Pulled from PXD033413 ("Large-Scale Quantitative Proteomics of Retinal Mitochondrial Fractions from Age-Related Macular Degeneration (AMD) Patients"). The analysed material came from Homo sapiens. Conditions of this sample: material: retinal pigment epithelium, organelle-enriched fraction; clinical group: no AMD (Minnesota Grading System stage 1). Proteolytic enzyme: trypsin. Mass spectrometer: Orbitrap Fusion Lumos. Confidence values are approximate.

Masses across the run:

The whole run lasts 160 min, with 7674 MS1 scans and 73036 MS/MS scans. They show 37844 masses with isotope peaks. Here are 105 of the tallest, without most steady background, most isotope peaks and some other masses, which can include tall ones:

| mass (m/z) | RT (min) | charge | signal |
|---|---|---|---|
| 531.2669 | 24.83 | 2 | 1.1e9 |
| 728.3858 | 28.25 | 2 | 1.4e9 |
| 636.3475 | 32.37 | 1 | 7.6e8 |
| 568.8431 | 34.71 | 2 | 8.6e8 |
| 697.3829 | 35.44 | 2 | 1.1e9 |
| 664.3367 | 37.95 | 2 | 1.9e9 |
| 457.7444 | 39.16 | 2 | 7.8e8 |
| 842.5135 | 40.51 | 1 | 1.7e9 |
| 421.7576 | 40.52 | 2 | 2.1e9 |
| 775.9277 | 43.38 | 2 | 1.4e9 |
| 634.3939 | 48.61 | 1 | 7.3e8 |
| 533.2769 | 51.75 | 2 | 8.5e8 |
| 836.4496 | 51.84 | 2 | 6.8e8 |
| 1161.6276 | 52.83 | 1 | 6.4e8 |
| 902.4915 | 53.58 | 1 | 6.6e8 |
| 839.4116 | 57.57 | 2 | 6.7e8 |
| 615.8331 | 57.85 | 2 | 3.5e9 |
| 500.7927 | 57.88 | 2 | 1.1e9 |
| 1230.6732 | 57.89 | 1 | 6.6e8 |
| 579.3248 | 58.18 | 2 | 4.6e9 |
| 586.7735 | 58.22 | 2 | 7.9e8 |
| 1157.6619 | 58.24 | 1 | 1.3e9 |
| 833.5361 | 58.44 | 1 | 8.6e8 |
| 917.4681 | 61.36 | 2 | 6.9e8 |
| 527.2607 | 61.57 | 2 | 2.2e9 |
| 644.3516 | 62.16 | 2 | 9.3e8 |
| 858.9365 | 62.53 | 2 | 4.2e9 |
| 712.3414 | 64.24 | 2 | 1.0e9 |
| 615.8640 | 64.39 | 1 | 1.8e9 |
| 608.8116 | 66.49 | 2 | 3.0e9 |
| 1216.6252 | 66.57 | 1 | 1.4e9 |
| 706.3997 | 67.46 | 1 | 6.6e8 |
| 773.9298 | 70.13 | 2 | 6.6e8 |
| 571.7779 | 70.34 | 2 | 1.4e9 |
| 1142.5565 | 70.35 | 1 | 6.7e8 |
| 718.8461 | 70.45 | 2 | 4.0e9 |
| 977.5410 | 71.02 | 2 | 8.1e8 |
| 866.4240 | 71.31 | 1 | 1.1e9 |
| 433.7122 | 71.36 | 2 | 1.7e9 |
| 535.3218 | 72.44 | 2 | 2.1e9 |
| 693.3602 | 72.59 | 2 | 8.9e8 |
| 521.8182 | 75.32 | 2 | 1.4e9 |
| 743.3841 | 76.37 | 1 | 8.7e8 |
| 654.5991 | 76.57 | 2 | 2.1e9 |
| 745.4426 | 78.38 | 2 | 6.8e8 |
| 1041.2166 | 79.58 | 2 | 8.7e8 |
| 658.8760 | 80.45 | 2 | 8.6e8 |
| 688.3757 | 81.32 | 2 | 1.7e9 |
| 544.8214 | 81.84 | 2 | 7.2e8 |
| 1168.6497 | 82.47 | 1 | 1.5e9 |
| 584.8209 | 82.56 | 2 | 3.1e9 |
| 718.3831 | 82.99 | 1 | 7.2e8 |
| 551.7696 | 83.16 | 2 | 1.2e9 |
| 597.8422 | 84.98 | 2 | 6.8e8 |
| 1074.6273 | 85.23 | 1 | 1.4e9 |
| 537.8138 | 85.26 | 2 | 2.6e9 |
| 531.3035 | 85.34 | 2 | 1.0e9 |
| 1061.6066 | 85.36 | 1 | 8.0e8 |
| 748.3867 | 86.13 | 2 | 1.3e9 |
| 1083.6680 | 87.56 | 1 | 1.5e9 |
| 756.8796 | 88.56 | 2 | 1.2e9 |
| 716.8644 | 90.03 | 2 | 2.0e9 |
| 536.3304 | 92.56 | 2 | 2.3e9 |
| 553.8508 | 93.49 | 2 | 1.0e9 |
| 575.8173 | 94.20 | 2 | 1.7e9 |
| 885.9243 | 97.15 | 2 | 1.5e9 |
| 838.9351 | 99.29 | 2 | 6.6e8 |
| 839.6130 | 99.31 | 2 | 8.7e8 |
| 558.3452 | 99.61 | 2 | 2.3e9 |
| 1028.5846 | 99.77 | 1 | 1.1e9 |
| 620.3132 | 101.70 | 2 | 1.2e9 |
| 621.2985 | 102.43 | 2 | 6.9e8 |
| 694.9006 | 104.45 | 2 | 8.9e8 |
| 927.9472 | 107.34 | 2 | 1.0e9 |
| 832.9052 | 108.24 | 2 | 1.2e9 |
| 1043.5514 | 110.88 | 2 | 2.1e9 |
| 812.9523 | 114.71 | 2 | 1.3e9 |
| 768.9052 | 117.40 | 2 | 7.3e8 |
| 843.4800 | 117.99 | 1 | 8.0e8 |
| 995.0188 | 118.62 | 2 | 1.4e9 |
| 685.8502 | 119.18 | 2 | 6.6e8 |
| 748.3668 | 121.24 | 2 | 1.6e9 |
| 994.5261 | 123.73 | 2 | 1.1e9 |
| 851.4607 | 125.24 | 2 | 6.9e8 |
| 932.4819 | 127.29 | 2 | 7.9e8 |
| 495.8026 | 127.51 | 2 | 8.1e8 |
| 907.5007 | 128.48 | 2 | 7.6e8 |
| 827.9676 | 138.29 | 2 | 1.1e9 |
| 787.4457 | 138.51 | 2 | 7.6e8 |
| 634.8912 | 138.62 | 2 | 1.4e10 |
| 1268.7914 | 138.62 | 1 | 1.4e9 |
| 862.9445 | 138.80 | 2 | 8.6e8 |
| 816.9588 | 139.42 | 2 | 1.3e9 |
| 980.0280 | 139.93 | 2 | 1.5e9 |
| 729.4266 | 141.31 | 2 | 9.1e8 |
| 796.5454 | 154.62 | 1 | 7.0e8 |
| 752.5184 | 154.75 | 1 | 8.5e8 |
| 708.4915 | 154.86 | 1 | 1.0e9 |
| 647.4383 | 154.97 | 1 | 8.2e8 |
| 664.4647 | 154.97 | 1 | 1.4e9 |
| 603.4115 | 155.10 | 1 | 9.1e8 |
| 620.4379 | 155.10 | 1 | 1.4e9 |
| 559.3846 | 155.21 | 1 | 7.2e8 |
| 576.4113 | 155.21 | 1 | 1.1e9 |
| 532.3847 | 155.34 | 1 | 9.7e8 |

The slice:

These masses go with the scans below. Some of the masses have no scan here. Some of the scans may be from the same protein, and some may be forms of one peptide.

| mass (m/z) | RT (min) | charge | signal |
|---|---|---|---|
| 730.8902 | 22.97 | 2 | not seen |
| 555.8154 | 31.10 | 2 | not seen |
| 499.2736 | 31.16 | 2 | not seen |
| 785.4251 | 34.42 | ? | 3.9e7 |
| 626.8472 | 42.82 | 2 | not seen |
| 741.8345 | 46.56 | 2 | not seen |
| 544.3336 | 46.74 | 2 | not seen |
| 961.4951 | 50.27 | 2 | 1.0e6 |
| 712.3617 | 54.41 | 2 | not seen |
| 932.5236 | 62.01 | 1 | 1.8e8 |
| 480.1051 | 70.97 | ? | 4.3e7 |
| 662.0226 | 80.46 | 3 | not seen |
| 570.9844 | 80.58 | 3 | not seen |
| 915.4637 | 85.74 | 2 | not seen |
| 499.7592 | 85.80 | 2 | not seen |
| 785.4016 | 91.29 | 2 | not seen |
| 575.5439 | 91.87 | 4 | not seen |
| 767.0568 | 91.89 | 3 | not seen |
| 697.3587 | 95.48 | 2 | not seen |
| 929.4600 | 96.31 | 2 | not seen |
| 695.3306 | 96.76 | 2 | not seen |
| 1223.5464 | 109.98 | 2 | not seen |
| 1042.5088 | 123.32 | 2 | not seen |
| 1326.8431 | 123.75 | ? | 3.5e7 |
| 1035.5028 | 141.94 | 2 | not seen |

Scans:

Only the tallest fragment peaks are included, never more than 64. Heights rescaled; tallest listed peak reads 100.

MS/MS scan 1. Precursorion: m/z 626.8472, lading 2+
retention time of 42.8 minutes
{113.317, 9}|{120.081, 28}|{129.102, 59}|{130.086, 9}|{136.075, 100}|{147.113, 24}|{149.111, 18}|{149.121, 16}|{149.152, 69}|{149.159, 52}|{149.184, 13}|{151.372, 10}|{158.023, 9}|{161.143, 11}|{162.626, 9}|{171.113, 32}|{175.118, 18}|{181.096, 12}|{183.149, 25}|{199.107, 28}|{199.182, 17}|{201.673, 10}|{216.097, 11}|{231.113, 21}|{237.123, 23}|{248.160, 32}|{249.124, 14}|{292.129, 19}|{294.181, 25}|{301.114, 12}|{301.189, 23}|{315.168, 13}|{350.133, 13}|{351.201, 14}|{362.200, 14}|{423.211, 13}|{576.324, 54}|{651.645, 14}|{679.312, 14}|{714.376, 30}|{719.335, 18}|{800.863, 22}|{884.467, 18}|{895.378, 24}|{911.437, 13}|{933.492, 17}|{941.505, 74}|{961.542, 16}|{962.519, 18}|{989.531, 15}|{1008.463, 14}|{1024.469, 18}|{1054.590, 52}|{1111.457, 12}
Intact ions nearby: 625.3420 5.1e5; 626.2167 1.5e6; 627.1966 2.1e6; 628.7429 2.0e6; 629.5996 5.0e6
Labelled peaks:
129.10	y1-H2O
130.09	y1-NH3
147.11	y1
171.11	a2
181.10	b2-H2O
199.11	b2
248.16	y2
294.18	b3-H2O
351.20	b4-H2O
576.32	y11^2+
714.38	y6
941.51	y9
1054.59	y10
First choice: TPLGGIHLSETK
Match confidence: 99%
Protein: Disco-interacting protein 2 homolog C (DIP2C, Q9Y2E4)

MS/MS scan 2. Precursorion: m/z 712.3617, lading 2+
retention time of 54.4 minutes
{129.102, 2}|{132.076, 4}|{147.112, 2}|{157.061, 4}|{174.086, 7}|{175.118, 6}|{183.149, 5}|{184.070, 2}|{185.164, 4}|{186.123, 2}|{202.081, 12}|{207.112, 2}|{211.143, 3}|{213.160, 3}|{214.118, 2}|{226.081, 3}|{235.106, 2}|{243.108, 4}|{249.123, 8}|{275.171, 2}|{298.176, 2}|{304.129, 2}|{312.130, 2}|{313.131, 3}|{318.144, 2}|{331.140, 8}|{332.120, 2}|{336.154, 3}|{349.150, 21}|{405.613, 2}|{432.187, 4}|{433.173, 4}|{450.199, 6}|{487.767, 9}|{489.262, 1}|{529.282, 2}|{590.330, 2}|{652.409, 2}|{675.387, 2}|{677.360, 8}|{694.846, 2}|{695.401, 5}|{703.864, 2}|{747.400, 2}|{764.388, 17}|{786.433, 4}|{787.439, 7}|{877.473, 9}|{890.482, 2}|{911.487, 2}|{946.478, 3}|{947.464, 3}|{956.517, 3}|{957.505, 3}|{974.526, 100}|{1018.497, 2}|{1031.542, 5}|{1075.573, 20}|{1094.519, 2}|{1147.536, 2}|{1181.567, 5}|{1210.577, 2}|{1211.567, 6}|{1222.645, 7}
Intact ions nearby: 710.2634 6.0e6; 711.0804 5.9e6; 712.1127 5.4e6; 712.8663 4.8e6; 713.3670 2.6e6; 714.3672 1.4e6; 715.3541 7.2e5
Labelled peaks:
174.09	a2
175.12	y1
183.15	internal-PL-CO
184.07	b2-H2O
202.08	b2
207.11	internal-SF-CO
211.14	internal-PL
235.11	internal-SF
249.12	internal-FT
298.18	internal-PLS
318.14	internal-SFT-H2O
331.14	b3-H2O
332.12	b3-NH3
336.15	internal-SFT
349.15	b3
432.19	b4-H2O
433.17	b4-NH3
450.20	b4
487.77	y9^2+
529.28	y10-H2O^2+
590.33	y5
677.36	y6
764.39	y7
877.47	y8
956.52	y9-H2O
957.51	y9-NH3
974.53	y9
1075.57	y10
1222.65	y11
First choice: NSFTPLSSSNTIR
Match confidence: 99%
Protein: 6-phosphofructo-2-kinase/fructose-2,6-bisphosphatase 2 (PFKFB2, O60825)

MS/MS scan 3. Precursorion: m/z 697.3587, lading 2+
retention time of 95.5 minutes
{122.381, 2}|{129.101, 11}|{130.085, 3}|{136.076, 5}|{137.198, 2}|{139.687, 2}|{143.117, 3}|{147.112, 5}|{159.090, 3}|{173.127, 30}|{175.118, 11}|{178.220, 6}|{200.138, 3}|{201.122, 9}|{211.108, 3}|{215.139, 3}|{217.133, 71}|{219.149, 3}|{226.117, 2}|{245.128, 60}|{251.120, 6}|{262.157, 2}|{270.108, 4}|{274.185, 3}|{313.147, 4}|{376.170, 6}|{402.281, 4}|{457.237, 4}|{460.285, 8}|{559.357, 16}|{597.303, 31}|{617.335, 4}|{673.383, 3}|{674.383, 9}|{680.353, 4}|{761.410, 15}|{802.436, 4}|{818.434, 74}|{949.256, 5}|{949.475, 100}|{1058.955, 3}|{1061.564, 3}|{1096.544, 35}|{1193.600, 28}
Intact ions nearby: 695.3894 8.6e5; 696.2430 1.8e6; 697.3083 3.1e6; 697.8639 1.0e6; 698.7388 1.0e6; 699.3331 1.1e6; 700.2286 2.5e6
Labelled peaks:
173.13	a2
175.12	y1
201.12	b2
217.13	internal-PF-CO
245.13	internal-PF
274.19	y2
376.17	internal-PFM
460.29	y4
559.36	y5
597.30	y11^2+
674.38	y6
761.41	y7
818.43	y8
949.48	y9
1096.54	y10
1193.60	y11
First choice: SIPFMGSDVSVVR
Match confidence: 99%
Protein: Saccharopine dehydrogenase-like oxidoreductase (SCCPDH, Q8NBX0)

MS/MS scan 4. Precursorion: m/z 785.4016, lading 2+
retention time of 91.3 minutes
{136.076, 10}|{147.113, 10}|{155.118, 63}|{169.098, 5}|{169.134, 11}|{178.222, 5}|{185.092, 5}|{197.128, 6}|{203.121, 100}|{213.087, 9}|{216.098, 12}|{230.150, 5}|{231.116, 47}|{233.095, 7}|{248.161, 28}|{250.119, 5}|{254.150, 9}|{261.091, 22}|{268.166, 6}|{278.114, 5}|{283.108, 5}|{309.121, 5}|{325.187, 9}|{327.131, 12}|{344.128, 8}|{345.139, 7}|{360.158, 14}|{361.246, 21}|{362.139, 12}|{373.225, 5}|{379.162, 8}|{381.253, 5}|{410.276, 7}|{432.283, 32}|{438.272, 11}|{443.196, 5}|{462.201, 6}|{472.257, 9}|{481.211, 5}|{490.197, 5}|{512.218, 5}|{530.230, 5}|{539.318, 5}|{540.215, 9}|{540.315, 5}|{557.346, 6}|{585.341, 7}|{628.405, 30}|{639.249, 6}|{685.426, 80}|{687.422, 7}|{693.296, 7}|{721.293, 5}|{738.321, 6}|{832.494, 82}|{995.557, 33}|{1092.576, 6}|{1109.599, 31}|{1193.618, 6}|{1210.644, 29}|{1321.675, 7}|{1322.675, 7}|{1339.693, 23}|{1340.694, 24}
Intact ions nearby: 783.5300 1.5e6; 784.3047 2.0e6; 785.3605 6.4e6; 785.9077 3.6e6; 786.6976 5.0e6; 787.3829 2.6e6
Labelled peaks:
136.08	immonium Y
147.11	y1
169.13	internal-PV-CO
197.13	internal-PV
203.12	a2
216.10	internal-TN
230.15	y2-H2O
231.12	b2
233.10	internal-ME-CO
248.16	y2
250.12	internal-NY-CO
254.15	internal-GPV
261.09	internal-ME
268.17	internal-PVA
278.11	internal-NY
325.19	internal-GPVA
327.13	internal-ETN-H2O
344.13	internal-MET-H2O
345.14	internal-ETN
360.16	b3
361.25	y3
362.14	internal-MET
379.16	internal-TNY
381.25	internal-PVAL
432.28	y4
443.20	b4-H2O
628.41	y6
685.43	y7
721.29	b6-NH3
738.32	b6
832.49	y8
995.56	y9
1092.58	y10-NH3
1109.60	y10
1193.62	y11-NH3
1210.64	y11
1321.68	y12-H2O
1322.68	y12-NH3
1339.69	y12
1340.69	y12 iso1
First choice: VMETNYFGPVALTK
Match confidence: 99%
Protein: Dehydrogenase/reductase SDR family member 7B (DHRS7B, Q6IAN0)

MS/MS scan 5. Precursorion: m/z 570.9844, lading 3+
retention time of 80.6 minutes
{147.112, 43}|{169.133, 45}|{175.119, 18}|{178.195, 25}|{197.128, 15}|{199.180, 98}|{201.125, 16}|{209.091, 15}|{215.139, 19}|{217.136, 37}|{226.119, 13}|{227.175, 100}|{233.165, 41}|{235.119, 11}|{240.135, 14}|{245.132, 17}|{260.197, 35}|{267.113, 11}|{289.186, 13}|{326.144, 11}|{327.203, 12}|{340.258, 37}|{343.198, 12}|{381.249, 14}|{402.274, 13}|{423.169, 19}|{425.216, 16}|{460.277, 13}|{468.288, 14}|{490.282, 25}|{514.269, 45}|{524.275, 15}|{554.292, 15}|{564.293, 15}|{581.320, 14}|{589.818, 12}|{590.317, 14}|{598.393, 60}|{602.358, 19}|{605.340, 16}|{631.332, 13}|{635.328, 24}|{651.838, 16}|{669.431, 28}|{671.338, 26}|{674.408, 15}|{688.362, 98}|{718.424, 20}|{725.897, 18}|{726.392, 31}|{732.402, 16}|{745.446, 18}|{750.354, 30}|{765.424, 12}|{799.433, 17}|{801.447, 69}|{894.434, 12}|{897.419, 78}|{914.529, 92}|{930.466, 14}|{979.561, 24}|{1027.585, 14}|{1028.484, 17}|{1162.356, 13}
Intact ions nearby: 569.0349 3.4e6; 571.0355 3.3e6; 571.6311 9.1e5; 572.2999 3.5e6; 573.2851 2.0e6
Labelled peaks:
147.11	y1
233.17	a2
260.20	y2
460.28	y4
490.28	y9^2+
674.41	y6
725.90	y13^2+
726.39	y13^2+ iso1
745.45	y7
979.56	y9
First choice: FLDKVEPHATIAEIK
Match confidence: 90%
Protein: Very-long-chain enoyl-CoA reductase (TECR, Q9NZ01)

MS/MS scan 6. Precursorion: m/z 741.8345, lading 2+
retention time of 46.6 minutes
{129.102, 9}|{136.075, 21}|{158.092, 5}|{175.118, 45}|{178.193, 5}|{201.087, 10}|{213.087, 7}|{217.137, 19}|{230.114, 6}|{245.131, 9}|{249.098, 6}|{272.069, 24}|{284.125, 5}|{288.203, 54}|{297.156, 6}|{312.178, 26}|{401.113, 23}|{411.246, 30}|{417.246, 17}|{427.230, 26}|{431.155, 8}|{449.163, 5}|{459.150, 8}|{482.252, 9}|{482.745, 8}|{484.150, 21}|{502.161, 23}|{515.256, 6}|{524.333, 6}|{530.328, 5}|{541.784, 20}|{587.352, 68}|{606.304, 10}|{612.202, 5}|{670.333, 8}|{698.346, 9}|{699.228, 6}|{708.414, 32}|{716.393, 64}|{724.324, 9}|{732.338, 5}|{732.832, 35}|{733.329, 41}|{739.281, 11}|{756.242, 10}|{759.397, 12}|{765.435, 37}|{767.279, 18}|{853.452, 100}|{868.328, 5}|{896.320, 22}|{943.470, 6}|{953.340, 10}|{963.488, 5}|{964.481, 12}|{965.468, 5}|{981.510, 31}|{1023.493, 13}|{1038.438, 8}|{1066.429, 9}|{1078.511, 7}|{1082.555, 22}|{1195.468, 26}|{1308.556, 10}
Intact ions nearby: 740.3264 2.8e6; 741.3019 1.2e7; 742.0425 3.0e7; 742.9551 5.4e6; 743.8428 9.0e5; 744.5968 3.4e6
Labelled peaks:
158.09	y1-NH3
175.12	y1
201.09	internal-AE
230.11	internal-TQ
272.07	b3
288.20	y2
401.11	b4
417.25	y3
427.23	y7^2+
482.25	y8-H2O^2+
482.75	y8-NH3^2+
484.15	b5-H2O
502.16	b5
530.33	y4
541.78	y9^2+
587.35	y5
606.30	y10^2+
612.20	b6-H2O
670.33	y12^2+
716.39	y6
732.83	p-H2O^2+
733.33	p-NH3^2+
739.28	a7
767.28	b7
853.45	y7
868.33	a8
896.32	b8
953.34	b9
964.48	y8-NH3
981.51	y8
1038.44	a10
1066.43	b10
1082.56	y9
1195.47	b11
1308.56	b12
First choice: C[+39.9949]GAETQHEGLELR
Match confidence: 90%
Protein: Guanine nucleotide-exchange factor SEC12 (PREB, Q9HCU5)

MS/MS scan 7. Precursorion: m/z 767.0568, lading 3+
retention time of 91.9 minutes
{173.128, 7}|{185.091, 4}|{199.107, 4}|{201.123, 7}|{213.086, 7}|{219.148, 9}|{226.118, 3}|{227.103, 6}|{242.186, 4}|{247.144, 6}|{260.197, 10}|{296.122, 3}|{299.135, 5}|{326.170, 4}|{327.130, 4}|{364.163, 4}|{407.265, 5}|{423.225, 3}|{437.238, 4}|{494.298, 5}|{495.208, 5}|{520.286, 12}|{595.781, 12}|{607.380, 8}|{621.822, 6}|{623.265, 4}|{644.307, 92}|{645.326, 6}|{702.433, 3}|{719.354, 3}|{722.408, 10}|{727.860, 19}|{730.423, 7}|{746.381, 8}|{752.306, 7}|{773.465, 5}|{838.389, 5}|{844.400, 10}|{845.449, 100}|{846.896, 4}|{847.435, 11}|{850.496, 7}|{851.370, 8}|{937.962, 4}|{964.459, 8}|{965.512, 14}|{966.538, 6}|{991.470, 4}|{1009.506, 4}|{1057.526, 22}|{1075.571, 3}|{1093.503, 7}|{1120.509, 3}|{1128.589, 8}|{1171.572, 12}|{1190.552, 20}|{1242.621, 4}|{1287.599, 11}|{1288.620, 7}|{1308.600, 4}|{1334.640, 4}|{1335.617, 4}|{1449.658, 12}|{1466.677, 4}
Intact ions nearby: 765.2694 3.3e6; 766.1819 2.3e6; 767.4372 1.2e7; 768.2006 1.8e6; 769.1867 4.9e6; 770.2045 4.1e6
Labelled peaks:
173.13	a2
185.09	internal-DP-CO
201.12	b2
213.09	internal-DP
242.19	y2-H2O
260.20	y2
326.17	internal-PLD
327.13	internal-PDN
407.27	y3
423.23	b7^2+
494.30	y4
520.29	b4
607.38	y5
621.82	y10^2+
719.35	y12-NH3^2+
722.41	y6
727.86	y12^2+
730.42	b6
838.39	b14-NH3^2+
845.45	b7
846.90	b14^2+
850.50	y7
1057.53	b9
1128.59	y9
1171.57	b10
1242.62	y10
1334.64	b11
1449.66	b12
First choice: VTYRPLDPDNYDKDLSFIK
Match confidence: 99%
Protein: 6-phosphofructo-2-kinase/fructose-2,6-bisphosphatase 2 (PFKFB2, O60825)
Probably mixed in: VFPPEIVEQMGC[+57.0215]K, 2+, precursor 767.37. Ions: b2 247.14, y3 364.16, y4 495.21, y5 623.27, y6 752.31, y7 851.37, y8 964.46, y9 1093.50, y10 1190.55, y11 1287.60

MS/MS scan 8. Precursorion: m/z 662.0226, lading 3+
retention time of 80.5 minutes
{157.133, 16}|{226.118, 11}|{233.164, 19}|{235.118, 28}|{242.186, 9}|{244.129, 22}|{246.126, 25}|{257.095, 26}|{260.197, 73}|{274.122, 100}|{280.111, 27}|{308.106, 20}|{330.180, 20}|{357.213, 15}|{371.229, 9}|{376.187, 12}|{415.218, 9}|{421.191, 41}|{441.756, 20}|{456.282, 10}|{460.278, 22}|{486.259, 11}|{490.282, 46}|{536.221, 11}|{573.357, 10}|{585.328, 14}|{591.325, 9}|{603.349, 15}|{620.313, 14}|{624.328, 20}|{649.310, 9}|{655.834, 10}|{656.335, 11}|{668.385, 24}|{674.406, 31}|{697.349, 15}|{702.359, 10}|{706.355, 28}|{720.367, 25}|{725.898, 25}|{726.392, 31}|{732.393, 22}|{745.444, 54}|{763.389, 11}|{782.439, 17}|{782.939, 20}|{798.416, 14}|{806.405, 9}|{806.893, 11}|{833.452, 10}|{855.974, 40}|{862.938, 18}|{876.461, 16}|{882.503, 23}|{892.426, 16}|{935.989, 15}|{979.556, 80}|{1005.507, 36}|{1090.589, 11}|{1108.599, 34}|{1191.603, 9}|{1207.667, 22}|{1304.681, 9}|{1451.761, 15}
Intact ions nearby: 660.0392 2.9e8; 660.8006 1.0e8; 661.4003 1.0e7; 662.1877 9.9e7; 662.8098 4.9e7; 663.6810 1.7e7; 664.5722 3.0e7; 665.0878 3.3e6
Compared with scan 5, this peptide measures about 273.11 Da heavier. The peaks in common include scan 5's y2, y4, y6, y7, y9, y9^2+ and y13^2+.
Labelled peaks:
235.12	internal-PH
242.19	y2-H2O
244.13	internal-DK
246.13	a2
260.20	y2
274.12	b2
280.11	internal-C[+57.0215]F-CO
308.11	internal-C[+57.0215]F
357.21	internal-LDK
371.23	y3-H2O
376.19	internal-FLD
415.22	internal-TIAE
421.19	b3
441.76	y8^2+
456.28	internal-LDKV
460.28	y4
490.28	y9^2+
536.22	internal-C[+57.0215]FLD
573.36	y5
591.33	internal-PHATIA
620.31	b10^2+
624.33	y16^3+
655.83	b11^2+
656.34	b11^2+ iso1
668.39	y12^2+
674.41	y6
697.35	b12-H2O^2+
706.36	b12^2+
725.90	y13^2+
745.44	y7
782.44	y14^2+
782.94	y14^2+ iso1
798.42	b14^2+
855.97	y15^2+
862.94	b15^2+
876.46	b7
882.50	y8
935.99	y16^2+
979.56	y9
1005.51	b8
1090.59	y10-H2O
1108.60	y10
1207.67	y11
First choice: LC[+57.0215]FLDKVEPHATIAEIK
Match confidence: 99%
Protein: Very-long-chain enoyl-CoA reductase (TECR, Q9NZ01)

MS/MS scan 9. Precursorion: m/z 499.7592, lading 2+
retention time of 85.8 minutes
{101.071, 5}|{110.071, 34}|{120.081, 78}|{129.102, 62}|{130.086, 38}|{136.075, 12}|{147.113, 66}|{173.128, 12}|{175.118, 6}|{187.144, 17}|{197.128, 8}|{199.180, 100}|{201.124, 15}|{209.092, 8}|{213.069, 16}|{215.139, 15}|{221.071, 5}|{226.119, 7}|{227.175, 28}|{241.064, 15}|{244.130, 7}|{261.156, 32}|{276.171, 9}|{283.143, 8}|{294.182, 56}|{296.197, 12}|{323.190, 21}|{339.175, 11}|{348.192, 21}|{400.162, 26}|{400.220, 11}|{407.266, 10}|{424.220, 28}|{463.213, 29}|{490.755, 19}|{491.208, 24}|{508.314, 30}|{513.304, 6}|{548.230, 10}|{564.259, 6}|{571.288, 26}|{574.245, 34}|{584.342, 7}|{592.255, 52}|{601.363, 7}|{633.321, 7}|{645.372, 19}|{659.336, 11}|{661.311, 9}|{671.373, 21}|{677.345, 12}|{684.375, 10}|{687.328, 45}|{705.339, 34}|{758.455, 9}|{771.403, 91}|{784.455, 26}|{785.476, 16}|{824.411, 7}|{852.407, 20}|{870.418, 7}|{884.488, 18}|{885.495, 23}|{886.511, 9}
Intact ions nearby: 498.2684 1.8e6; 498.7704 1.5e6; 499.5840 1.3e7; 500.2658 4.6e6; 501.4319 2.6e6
Labelled peaks:
110.07	immonium H
120.08	immonium F
129.10	y1-H2O
130.09	y1-NH3
147.11	y1
187.14	internal-TI-CO
197.13	internal-TI-H2O
213.07	a2
215.14	internal-TI
241.06	b2
276.17	y2-H2O
294.18	y2
323.19	y5^2+
407.27	y3
463.21	a4
490.76	p-H2O^2+
491.21	b4
508.31	y4
564.26	a5
574.25	b5-H2O
592.26	b5
645.37	y5
677.35	a6
687.33	b6-H2O
705.34	b6
758.46	y6
824.41	a7
852.41	b7
First choice: C[+39.9949]PLHTIFK
Match confidence: 75%
Also possible: anything else (25%)
Protein: 6-phosphofructo-2-kinase/fructose-2,6-bisphosphatase 2 (PFKFB2, O60825), if the peptide is right

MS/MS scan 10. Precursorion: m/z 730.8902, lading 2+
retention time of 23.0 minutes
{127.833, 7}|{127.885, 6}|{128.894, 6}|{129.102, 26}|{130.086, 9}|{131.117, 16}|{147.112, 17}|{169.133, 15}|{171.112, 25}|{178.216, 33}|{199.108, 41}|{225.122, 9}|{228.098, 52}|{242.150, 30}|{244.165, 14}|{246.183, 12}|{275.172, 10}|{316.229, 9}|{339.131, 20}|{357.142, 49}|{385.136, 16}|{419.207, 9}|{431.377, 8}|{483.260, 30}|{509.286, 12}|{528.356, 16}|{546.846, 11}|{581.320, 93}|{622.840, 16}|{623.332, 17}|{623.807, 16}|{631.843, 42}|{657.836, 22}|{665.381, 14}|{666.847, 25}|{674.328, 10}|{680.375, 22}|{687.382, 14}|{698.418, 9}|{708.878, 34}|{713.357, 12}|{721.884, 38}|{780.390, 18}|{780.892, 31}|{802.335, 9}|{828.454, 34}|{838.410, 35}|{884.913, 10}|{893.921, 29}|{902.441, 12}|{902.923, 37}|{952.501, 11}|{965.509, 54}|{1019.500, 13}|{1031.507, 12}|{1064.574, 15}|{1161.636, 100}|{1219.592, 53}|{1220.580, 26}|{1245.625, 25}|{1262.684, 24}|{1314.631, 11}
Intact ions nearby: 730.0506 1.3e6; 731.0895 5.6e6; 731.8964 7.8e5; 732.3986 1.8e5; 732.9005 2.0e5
Labelled peaks:
129.10	y1-H2O
130.09	y1-NH3
147.11	y1
171.11	a2
199.11	b2
275.17	y3
483.26	y8^2+
509.29	y5
581.32	y10^2+
622.84	y11-H2O^2+
623.33	y11-NH3^2+
631.84	y11^2+
657.84	b12^2+
665.38	y6
680.38	y12^2+
721.88	p-H2O^2+
828.45	y7
952.50	b8
965.51	y8
1064.57	y9
1161.64	y10
1245.63	y11-NH3
1262.68	y11
First choice: TPTPVHYRPHGAK
Match confidence: 99%
Protein: Large ribosomal subunit protein bL28m (MRPL28, Q13084)

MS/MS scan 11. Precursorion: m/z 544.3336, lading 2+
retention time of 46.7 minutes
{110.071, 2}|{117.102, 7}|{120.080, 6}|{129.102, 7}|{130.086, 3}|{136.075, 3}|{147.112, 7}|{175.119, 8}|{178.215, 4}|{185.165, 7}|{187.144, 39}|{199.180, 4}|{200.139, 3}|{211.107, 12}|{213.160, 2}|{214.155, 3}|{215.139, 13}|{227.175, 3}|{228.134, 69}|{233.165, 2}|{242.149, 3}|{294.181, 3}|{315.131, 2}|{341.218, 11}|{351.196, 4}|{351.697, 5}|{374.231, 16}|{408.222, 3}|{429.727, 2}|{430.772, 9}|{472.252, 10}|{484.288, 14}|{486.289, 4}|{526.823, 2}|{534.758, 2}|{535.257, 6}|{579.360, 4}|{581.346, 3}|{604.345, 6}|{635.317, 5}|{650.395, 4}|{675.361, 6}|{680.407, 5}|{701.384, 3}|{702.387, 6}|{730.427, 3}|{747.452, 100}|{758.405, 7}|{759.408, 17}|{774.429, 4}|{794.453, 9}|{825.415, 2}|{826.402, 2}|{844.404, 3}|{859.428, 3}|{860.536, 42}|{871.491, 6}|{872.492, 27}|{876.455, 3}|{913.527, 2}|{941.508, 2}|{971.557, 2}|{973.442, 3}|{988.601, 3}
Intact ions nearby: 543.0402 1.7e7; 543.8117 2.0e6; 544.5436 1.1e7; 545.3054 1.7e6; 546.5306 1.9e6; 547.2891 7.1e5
Labelled peaks:
136.08	immonium Y
175.12	y1
200.14	a2
211.11	b2-NH3
214.16	internal-QL-CO
228.13	b2
242.15	internal-QL
341.22	b3
374.23	y6^2+
430.77	y7^2+
486.29	y8-NH3^2+
579.36	y4
650.40	y5
730.43	y6-NH3
747.45	y6
860.54	y7
971.56	y8-NH3
988.60	y8
First choice: VQLPAYLKR
Match confidence: 99%
Protein: CDGSH iron-sulfur domain-containing protein 2 (CISD2, Q8N5K1)
Probably mixed in: LRVDPVNFK, 2+, precursor 544.32. Ions: y1 147.11, y2 294.18, y3 408.22, b4 484.29, y5 604.35, b6 680.41, b7 794.45

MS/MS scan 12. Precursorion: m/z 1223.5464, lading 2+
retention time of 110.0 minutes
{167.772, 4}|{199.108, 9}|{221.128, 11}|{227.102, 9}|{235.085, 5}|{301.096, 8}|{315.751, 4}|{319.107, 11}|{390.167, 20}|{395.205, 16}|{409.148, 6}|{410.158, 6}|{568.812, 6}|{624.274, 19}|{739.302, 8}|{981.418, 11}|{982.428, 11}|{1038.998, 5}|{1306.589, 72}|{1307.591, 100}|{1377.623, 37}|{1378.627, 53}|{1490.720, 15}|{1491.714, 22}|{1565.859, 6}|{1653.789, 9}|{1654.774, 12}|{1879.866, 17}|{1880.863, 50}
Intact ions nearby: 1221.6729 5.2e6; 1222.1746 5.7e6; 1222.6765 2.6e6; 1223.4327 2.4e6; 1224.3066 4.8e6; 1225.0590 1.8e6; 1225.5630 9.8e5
Labelled peaks:
221.13	a2
301.10	internal-C[+57.0215]GT-H2O
319.11	internal-C[+57.0215]GT
390.17	internal-PEY
395.21	y3
409.15	b3
624.27	y5
739.30	y6
981.42	y8
982.43	y8 iso1
1306.59	y11
1307.59	y11 iso1
1377.62	y12
1378.63	y12 iso1
1490.72	y13
1491.71	y13 iso1
1653.79	y14
1879.87	y16
First choice: TFC[+57.0215]GTPEYLAPEVLEDNDYGR
Match confidence: 99%
Protein: RAC-beta serine/threonine-protein kinase (AKT2, P31751) (or a close relative)

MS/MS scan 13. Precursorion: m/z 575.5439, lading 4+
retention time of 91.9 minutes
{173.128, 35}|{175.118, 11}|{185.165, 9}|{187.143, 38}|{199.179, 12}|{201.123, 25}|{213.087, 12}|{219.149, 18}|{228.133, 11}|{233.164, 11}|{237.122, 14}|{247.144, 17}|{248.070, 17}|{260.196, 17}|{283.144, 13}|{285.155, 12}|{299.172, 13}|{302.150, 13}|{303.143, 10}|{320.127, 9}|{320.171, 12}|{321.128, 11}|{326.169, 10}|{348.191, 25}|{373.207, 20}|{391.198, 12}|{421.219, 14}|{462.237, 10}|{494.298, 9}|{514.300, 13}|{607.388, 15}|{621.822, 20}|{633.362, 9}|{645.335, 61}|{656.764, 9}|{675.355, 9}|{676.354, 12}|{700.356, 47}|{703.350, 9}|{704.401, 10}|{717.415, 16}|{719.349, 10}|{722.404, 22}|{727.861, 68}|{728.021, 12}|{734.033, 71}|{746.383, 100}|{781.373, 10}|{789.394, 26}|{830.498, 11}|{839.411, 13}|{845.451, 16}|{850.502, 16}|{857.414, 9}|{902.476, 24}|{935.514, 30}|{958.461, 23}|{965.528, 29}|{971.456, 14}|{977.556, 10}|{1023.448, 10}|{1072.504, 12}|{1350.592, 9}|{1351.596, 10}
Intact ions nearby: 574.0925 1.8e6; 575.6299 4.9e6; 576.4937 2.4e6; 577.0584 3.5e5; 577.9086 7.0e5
Same neutral mass as scan 7, at another charge and at about the same time. Recurring here: scan 7's b2, b7, y2, y4, y6, y7, y10^2+ and y12^2+.
Labelled peaks:
173.13	a2
201.12	b2
260.20	y2
326.17	internal-PLD
348.19	internal-LSF
421.22	internal-TYR
494.30	y4
621.82	y10^2+
700.36	y17^3+
704.40	y6-H2O
719.35	y12-NH3^2+
722.40	y6
727.86	y12^2+
734.03	y18^3+
845.45	b7
850.50	y7
965.53	y8
First choice: VTYRPLDPDNYDKDLSFIK
Match confidence: 99%
Protein: 6-phosphofructo-2-kinase/fructose-2,6-bisphosphatase 2 (PFKFB2, O60825)

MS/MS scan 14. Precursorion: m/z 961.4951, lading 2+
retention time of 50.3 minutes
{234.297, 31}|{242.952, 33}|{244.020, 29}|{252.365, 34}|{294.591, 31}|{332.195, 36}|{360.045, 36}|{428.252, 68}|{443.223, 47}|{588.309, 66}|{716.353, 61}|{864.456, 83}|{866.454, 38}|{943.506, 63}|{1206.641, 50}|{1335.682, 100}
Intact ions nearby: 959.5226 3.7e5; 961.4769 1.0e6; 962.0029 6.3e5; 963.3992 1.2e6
Labelled peaks:
332.20	y3
443.22	y4-NH3
588.31	y5
716.35	b6
864.46	y7
1206.64	y10
1335.68	y11
First choice: LTEDKETLQYLQQNAK
Match confidence: 90%
Protein: Gamma-tubulin complex component 2 (TUBGCP2, Q9BSJ2)

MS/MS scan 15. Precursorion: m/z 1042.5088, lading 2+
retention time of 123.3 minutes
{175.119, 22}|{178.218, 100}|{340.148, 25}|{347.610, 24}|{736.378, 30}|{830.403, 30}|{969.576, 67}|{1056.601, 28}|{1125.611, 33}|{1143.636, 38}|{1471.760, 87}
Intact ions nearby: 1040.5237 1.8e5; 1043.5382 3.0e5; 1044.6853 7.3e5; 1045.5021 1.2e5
Labelled peaks:
175.12	y1
340.15	b3
736.38	y14^2+
969.58	y9
1056.60	y10
1125.61	y11-H2O
1143.64	y11
1471.76	y14
First choice: [-17.0265]-QEVIC[+57.0215]PC[+57.0215]ASSPEALTVAIR
Match confidence: 90%
Protein: Disco-interacting protein 2 homolog C (DIP2C, Q9Y2E4)

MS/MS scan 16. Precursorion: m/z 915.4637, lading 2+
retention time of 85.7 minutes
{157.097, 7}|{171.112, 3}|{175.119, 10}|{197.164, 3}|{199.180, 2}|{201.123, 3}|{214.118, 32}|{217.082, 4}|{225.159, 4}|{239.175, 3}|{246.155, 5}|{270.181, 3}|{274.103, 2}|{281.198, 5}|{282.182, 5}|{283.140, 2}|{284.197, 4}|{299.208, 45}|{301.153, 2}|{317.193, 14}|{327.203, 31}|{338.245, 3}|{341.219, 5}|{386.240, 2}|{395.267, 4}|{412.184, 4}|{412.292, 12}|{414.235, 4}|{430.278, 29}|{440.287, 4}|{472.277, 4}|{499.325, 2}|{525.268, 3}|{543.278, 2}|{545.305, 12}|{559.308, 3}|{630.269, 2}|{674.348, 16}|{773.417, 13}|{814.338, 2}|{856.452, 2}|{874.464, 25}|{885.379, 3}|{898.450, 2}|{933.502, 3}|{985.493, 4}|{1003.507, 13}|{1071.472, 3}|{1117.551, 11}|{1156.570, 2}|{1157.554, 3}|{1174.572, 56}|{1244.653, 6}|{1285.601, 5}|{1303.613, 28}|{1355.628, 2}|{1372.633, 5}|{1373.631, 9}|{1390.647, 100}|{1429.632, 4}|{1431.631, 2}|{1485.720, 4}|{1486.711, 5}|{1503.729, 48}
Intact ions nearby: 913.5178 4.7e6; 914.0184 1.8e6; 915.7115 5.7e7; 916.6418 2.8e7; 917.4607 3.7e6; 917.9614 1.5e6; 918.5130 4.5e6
Labelled peaks:
157.10	b2
171.11	internal-GI
175.12	y1
201.12	internal-IS
214.12	b3
217.08	internal-SE
246.16	y2
270.18	internal-VGI
274.10	internal-SEG
284.20	internal-GII
299.21	a4
317.19	y3
327.20	b4
412.29	a5
430.28	y4
440.29	b5
545.31	y5
674.35	y6
773.42	y7
856.45	y8-H2O
874.46	y8
985.49	y9-H2O
1003.51	y9
1117.55	y10
1157.55	y11-NH3
1174.57	y11
1303.61	y12
1372.63	y13-H2O
1373.63	y13-H2O iso1
1390.65	y13
1485.72	y14-H2O
1486.71	y14-NH3
1503.73	y14
First choice: GVGIISEGNETVEDIAAR
Match confidence: 99%
Protein: Sodium/potassium-transporting ATPase subunit alpha-1 (ATP1A1, P05023) (or a close relative)

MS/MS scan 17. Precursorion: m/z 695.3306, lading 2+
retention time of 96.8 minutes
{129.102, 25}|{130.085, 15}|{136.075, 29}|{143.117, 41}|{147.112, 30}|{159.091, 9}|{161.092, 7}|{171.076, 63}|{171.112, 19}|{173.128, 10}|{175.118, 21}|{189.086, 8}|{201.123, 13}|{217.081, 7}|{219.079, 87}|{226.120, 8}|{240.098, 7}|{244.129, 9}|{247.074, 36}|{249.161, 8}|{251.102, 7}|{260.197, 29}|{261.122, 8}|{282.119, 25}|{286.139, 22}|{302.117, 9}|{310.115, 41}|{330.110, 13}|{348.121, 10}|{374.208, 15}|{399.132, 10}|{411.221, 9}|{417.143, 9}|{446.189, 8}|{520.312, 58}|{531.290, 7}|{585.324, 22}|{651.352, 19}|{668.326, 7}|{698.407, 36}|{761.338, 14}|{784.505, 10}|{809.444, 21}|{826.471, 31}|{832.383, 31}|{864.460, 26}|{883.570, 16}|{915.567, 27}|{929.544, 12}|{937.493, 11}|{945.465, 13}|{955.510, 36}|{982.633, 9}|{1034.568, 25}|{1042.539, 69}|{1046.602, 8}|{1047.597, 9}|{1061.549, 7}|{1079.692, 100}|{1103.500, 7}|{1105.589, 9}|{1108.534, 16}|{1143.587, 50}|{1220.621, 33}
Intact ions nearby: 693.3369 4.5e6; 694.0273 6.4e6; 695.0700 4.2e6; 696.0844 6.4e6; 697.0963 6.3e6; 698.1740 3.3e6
Labelled peaks:
129.10	y1-H2O
130.09	y1-NH3
147.11	y1
219.08	a2
247.07	b2
260.20	y2
330.11	b3-H2O
348.12	b3
417.14	b4-H2O
446.19	internal-TSEQ
585.32	y5
698.41	y6
809.44	y7-NH3
826.47	y7
937.49	y8-H2O
955.51	y8
1042.54	y9
1143.59	y10
First choice: DMTSEQLD[-18.0106]DILK
Match confidence: 45%
Also possible: DMTSEQLDD[-18.0106]ILK (45%)
Too few site-determining ions to place the modification firmly.
Protein: Sodium/potassium-transporting ATPase subunit alpha-1 (ATP1A1, P05023)

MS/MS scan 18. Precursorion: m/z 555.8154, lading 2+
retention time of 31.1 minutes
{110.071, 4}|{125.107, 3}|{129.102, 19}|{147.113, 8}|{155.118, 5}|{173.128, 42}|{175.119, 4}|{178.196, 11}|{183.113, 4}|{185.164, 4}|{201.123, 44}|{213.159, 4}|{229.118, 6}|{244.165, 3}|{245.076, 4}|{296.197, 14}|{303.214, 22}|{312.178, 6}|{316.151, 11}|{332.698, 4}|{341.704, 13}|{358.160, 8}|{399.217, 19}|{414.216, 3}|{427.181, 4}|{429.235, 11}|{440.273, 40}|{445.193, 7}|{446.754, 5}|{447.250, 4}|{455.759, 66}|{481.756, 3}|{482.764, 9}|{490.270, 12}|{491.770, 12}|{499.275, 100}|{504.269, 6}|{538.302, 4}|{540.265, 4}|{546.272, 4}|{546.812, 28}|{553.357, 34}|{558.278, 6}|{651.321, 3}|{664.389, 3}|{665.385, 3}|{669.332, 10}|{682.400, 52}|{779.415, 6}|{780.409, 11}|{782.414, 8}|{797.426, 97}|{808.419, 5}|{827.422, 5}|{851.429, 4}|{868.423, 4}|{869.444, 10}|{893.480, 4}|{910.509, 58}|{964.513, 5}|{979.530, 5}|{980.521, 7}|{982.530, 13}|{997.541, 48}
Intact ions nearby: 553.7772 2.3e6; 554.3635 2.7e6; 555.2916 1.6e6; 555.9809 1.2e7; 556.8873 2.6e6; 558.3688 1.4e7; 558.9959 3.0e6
Labelled peaks:
110.07	immonium H
129.10	y1-H2O
147.11	y1
173.13	a2
183.11	b2-H2O
201.12	b2
229.12	internal-LD
245.08	internal-DE
296.20	b3-H2O
303.21	y2
316.15	internal-SLD
332.70	y5-H2O^2+
341.70	y5^2+
358.16	internal-LDE
399.22	y6^2+
429.24	b4
440.27	y3
445.19	internal-SLDE
446.75	y7-H2O^2+
447.25	y7-NH3^2+
455.76	y7^2+
482.76	b8^2+
490.27	y8-H2O^2+
499.28	y8^2+
540.27	b5-H2O
546.81	p-H2O^2+
553.36	y4
558.28	b5
664.39	y5-H2O
682.40	y5
779.42	y6-H2O
797.43	y6
808.42	b7
893.48	y7-NH3
910.51	y7
964.51	b8
979.53	y8-H2O
980.52	y8-NH3
997.54	y8
First choice: LSLDELHRK
Match confidence: 99%
Protein: Sodium/potassium-transporting ATPase subunit alpha-1 (ATP1A1, P05023)

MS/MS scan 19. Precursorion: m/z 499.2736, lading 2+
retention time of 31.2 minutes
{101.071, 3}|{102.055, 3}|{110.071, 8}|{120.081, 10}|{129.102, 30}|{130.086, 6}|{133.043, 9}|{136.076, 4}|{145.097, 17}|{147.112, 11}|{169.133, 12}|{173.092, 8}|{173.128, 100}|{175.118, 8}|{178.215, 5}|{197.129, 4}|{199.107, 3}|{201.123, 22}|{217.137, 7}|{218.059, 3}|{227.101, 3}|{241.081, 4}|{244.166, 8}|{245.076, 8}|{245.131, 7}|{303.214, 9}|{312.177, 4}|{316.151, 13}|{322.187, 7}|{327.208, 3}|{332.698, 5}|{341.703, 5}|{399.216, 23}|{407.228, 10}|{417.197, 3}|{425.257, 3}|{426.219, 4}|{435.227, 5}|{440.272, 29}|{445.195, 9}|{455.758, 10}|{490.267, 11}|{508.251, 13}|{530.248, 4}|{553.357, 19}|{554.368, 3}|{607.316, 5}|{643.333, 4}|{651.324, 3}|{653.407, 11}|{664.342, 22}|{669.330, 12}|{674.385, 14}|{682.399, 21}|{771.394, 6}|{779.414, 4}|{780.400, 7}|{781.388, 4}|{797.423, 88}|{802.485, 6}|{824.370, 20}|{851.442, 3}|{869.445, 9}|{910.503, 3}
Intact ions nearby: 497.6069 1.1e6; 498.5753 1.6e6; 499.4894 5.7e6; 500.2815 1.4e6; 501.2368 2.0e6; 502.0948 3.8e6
Compared with scan 18, the neutral mass is about 113.08 Da lighter. Shared peaks include that scan's y3, y4, y5, y5^2+, y6, y6^2+, y7 and y7^2+. Moved by the same mass, divided by the ion's charge: scan 18's b4 to 316.15 (b3 here), b5 to 445.20 (b4 here), b8 to 851.44 (b7 here), b8^2+ to 426.22 (b7^2+ here).
Labelled peaks:
102.06	immonium E
110.07	immonium H
129.10	y1-H2O
130.09	y1-NH3
147.11	y1
173.13	a2
201.12	b2
245.08	internal-DE
303.21	y2
316.15	b3
332.70	y5-H2O^2+
341.70	y5^2+
399.22	y6^2+
417.20	a4
426.22	b7^2+
440.27	y3
445.20	b4
455.76	y7^2+
490.27	p-H2O^2+
553.36	y4
682.40	y5
779.41	y6-H2O
780.40	y6-NH3
797.42	y6
851.44	b7
910.50	y7
First choice: SLDELHRK
Match confidence: 99%
Protein: Sodium/potassium-transporting ATPase subunit alpha-1 (ATP1A1, P05023)

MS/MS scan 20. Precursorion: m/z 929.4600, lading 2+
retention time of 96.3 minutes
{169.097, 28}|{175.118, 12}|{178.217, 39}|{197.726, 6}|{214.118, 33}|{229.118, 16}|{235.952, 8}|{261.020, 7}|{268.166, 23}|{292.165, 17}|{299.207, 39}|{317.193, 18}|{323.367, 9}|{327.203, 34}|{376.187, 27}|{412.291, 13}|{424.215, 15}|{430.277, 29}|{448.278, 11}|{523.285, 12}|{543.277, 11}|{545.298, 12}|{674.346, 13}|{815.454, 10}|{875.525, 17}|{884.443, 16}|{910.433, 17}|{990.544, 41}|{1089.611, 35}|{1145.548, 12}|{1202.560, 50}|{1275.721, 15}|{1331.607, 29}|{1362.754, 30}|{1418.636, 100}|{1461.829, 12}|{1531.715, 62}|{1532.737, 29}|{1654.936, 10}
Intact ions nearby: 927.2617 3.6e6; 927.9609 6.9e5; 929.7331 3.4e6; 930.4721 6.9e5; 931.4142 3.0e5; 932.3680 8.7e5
Compared with scan 16, this peptide measures about 27.99 Da heavier. Shared peaks include that scan's b3, b4, y1, y3, y4, y5 and y6. Shifted by that mass: scan 16's y10 to 1145.55, y11 to 1202.56, y12 to 1331.61, y13 to 1418.64, y14 to 1531.72.
Labelled peaks:
175.12	y1
214.12	b3
229.12	internal-T[+27.9949]V
299.21	a4
317.19	y3
327.20	b4
430.28	y4
545.30	y5
674.35	y6
884.44	y8-H2O
1145.55	y10
1202.56	y11
1331.61	y12
1418.64	y13
1531.72	y14
First choice: GVGIISEGNET[+27.9949]VEDIAAR
Match confidence: 85%
Also possible: anything else (15%)
Protein: Sodium/potassium-transporting ATPase subunit alpha-1 (ATP1A1, P05023) (or a close relative)

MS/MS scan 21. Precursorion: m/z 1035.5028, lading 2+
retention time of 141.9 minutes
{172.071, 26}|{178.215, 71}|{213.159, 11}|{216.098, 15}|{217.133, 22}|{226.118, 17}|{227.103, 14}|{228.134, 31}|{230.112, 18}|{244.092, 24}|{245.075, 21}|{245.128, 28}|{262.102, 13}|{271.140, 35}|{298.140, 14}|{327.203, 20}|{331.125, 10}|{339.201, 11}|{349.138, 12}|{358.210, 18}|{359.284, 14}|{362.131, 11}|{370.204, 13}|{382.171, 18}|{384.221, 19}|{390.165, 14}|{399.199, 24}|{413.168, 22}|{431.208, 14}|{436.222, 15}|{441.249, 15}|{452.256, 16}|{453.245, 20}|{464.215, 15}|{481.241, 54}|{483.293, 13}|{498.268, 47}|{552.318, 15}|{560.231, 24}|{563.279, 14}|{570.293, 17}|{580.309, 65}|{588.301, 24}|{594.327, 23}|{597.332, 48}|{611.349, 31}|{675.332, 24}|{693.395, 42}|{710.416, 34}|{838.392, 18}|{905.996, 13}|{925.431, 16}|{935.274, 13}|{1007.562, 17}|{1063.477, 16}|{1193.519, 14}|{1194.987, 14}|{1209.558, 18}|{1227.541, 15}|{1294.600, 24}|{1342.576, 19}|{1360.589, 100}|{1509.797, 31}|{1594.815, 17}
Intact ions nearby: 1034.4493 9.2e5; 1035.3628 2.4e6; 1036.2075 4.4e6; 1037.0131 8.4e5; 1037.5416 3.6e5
Labelled peaks:
172.07	b2
213.16	internal-VI
216.10	internal-SQ
217.13	internal-PF-CO
228.13	internal-VQ
244.09	y2-H2O
245.08	y2-NH3
245.13	internal-PF
262.10	y2
271.14	b3
327.20	internal-VQV
331.13	y3-H2O
349.14	y3
358.21	internal-IPF
382.17	b4-NH3
399.20	b4
441.25	internal-NVQV
481.24	b5-NH3
498.27	b5
580.31	b6-NH3
588.30	internal-PFLTE
597.33	b6
675.33	internal-PFLTES
693.40	b7-NH3
710.42	b7
1342.58	y12-H2O
1360.59	y12
First choice: GNVQVVIPFLTESYSSSQD
Match confidence: 90%
Protein: Ubiquitin-like modifier-activating enzyme 1 (UBA1, P22314)

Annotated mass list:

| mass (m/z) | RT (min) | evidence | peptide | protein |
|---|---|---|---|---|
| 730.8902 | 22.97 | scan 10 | TPTPVHYRPHGAK | MRPL28 |
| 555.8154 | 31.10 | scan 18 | LSLDELHRK | ATP1A1 |
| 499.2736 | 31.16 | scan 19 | SLDELHRK | ATP1A1 |
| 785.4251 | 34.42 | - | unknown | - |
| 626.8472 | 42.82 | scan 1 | TPLGGIHLSETK | DIP2C |
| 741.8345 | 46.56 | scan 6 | C[+39.9949]GAETQHEGLELR | PREB |
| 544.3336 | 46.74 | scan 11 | VQLPAYLKR | CISD2 |
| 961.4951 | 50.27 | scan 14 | LTEDKETLQYLQQNAK | TUBGCP2 |
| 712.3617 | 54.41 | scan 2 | NSFTPLSSSNTIR | PFKFB2 |
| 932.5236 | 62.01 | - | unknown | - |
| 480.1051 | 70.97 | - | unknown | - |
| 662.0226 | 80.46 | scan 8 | LC[+57.0215]FLDKVEPHATIAEIK | TECR |
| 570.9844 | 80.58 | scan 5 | FLDKVEPHATIAEIK | TECR |
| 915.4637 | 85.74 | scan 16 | GVGIISEGNETVEDIAAR | ATP1A1 (or a close relative) |
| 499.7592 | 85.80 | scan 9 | C[+39.9949]PLHTIFK (uncertain) | PFKFB2, if the peptide is right |
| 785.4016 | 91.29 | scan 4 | VMETNYFGPVALTK | DHRS7B |
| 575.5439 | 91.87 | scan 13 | VTYRPLDPDNYDKDLSFIK | PFKFB2 |
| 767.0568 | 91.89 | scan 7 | VTYRPLDPDNYDKDLSFIK | PFKFB2 |
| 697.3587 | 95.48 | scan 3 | SIPFMGSDVSVVR | SCCPDH |
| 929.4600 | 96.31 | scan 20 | GVGIISEGNET[+27.9949]VEDIAAR | ATP1A1 (or a close relative) |
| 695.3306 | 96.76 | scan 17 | DMTSEQLD[-18.0106]DILK (site uncertain) | ATP1A1 |
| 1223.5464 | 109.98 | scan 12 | TFC[+57.0215]GTPEYLAPEVLEDNDYGR | AKT2 (or a close relative) |
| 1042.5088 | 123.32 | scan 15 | [-17.0265]-QEVIC[+57.0215]PC[+57.0215]ASSPEALTVAIR | DIP2C |
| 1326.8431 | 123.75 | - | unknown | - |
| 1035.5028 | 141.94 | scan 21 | GNVQVVIPFLTESYSSSQD | UBA1 |

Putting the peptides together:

- Scans 1 and 15: 2 peptides of Disco-interacting protein 2 homolog C (DIP2C, Q9Y2E4). These scans cover residues 645-663 and 888-899 of its 1556 residues.
- Scans 2, 7 and 13: 2 peptides of 6-phosphofructo-2-kinase/fructose-2,6-bisphosphatase 2 (PFKFB2, O60825). These scans cover residues 199-217 and 465-477 of its 505 residues. Scan 9 may belong here too.
- Scans 5 and 8: 2 peptides of Very-long-chain enoyl-CoA reductase (TECR, Q9NZ01). These scans cover residues 17-33 of its 308 residues.
- Scans 16, 17, 18, 19 and 20: 4 peptides of Sodium/potassium-transporting ATPase subunit alpha-1 (ATP1A1, P05023). These scans cover residues 46-54, 630-647 and 672-683 of its 1023 residues. 1 of the peptides could also come from a close relative.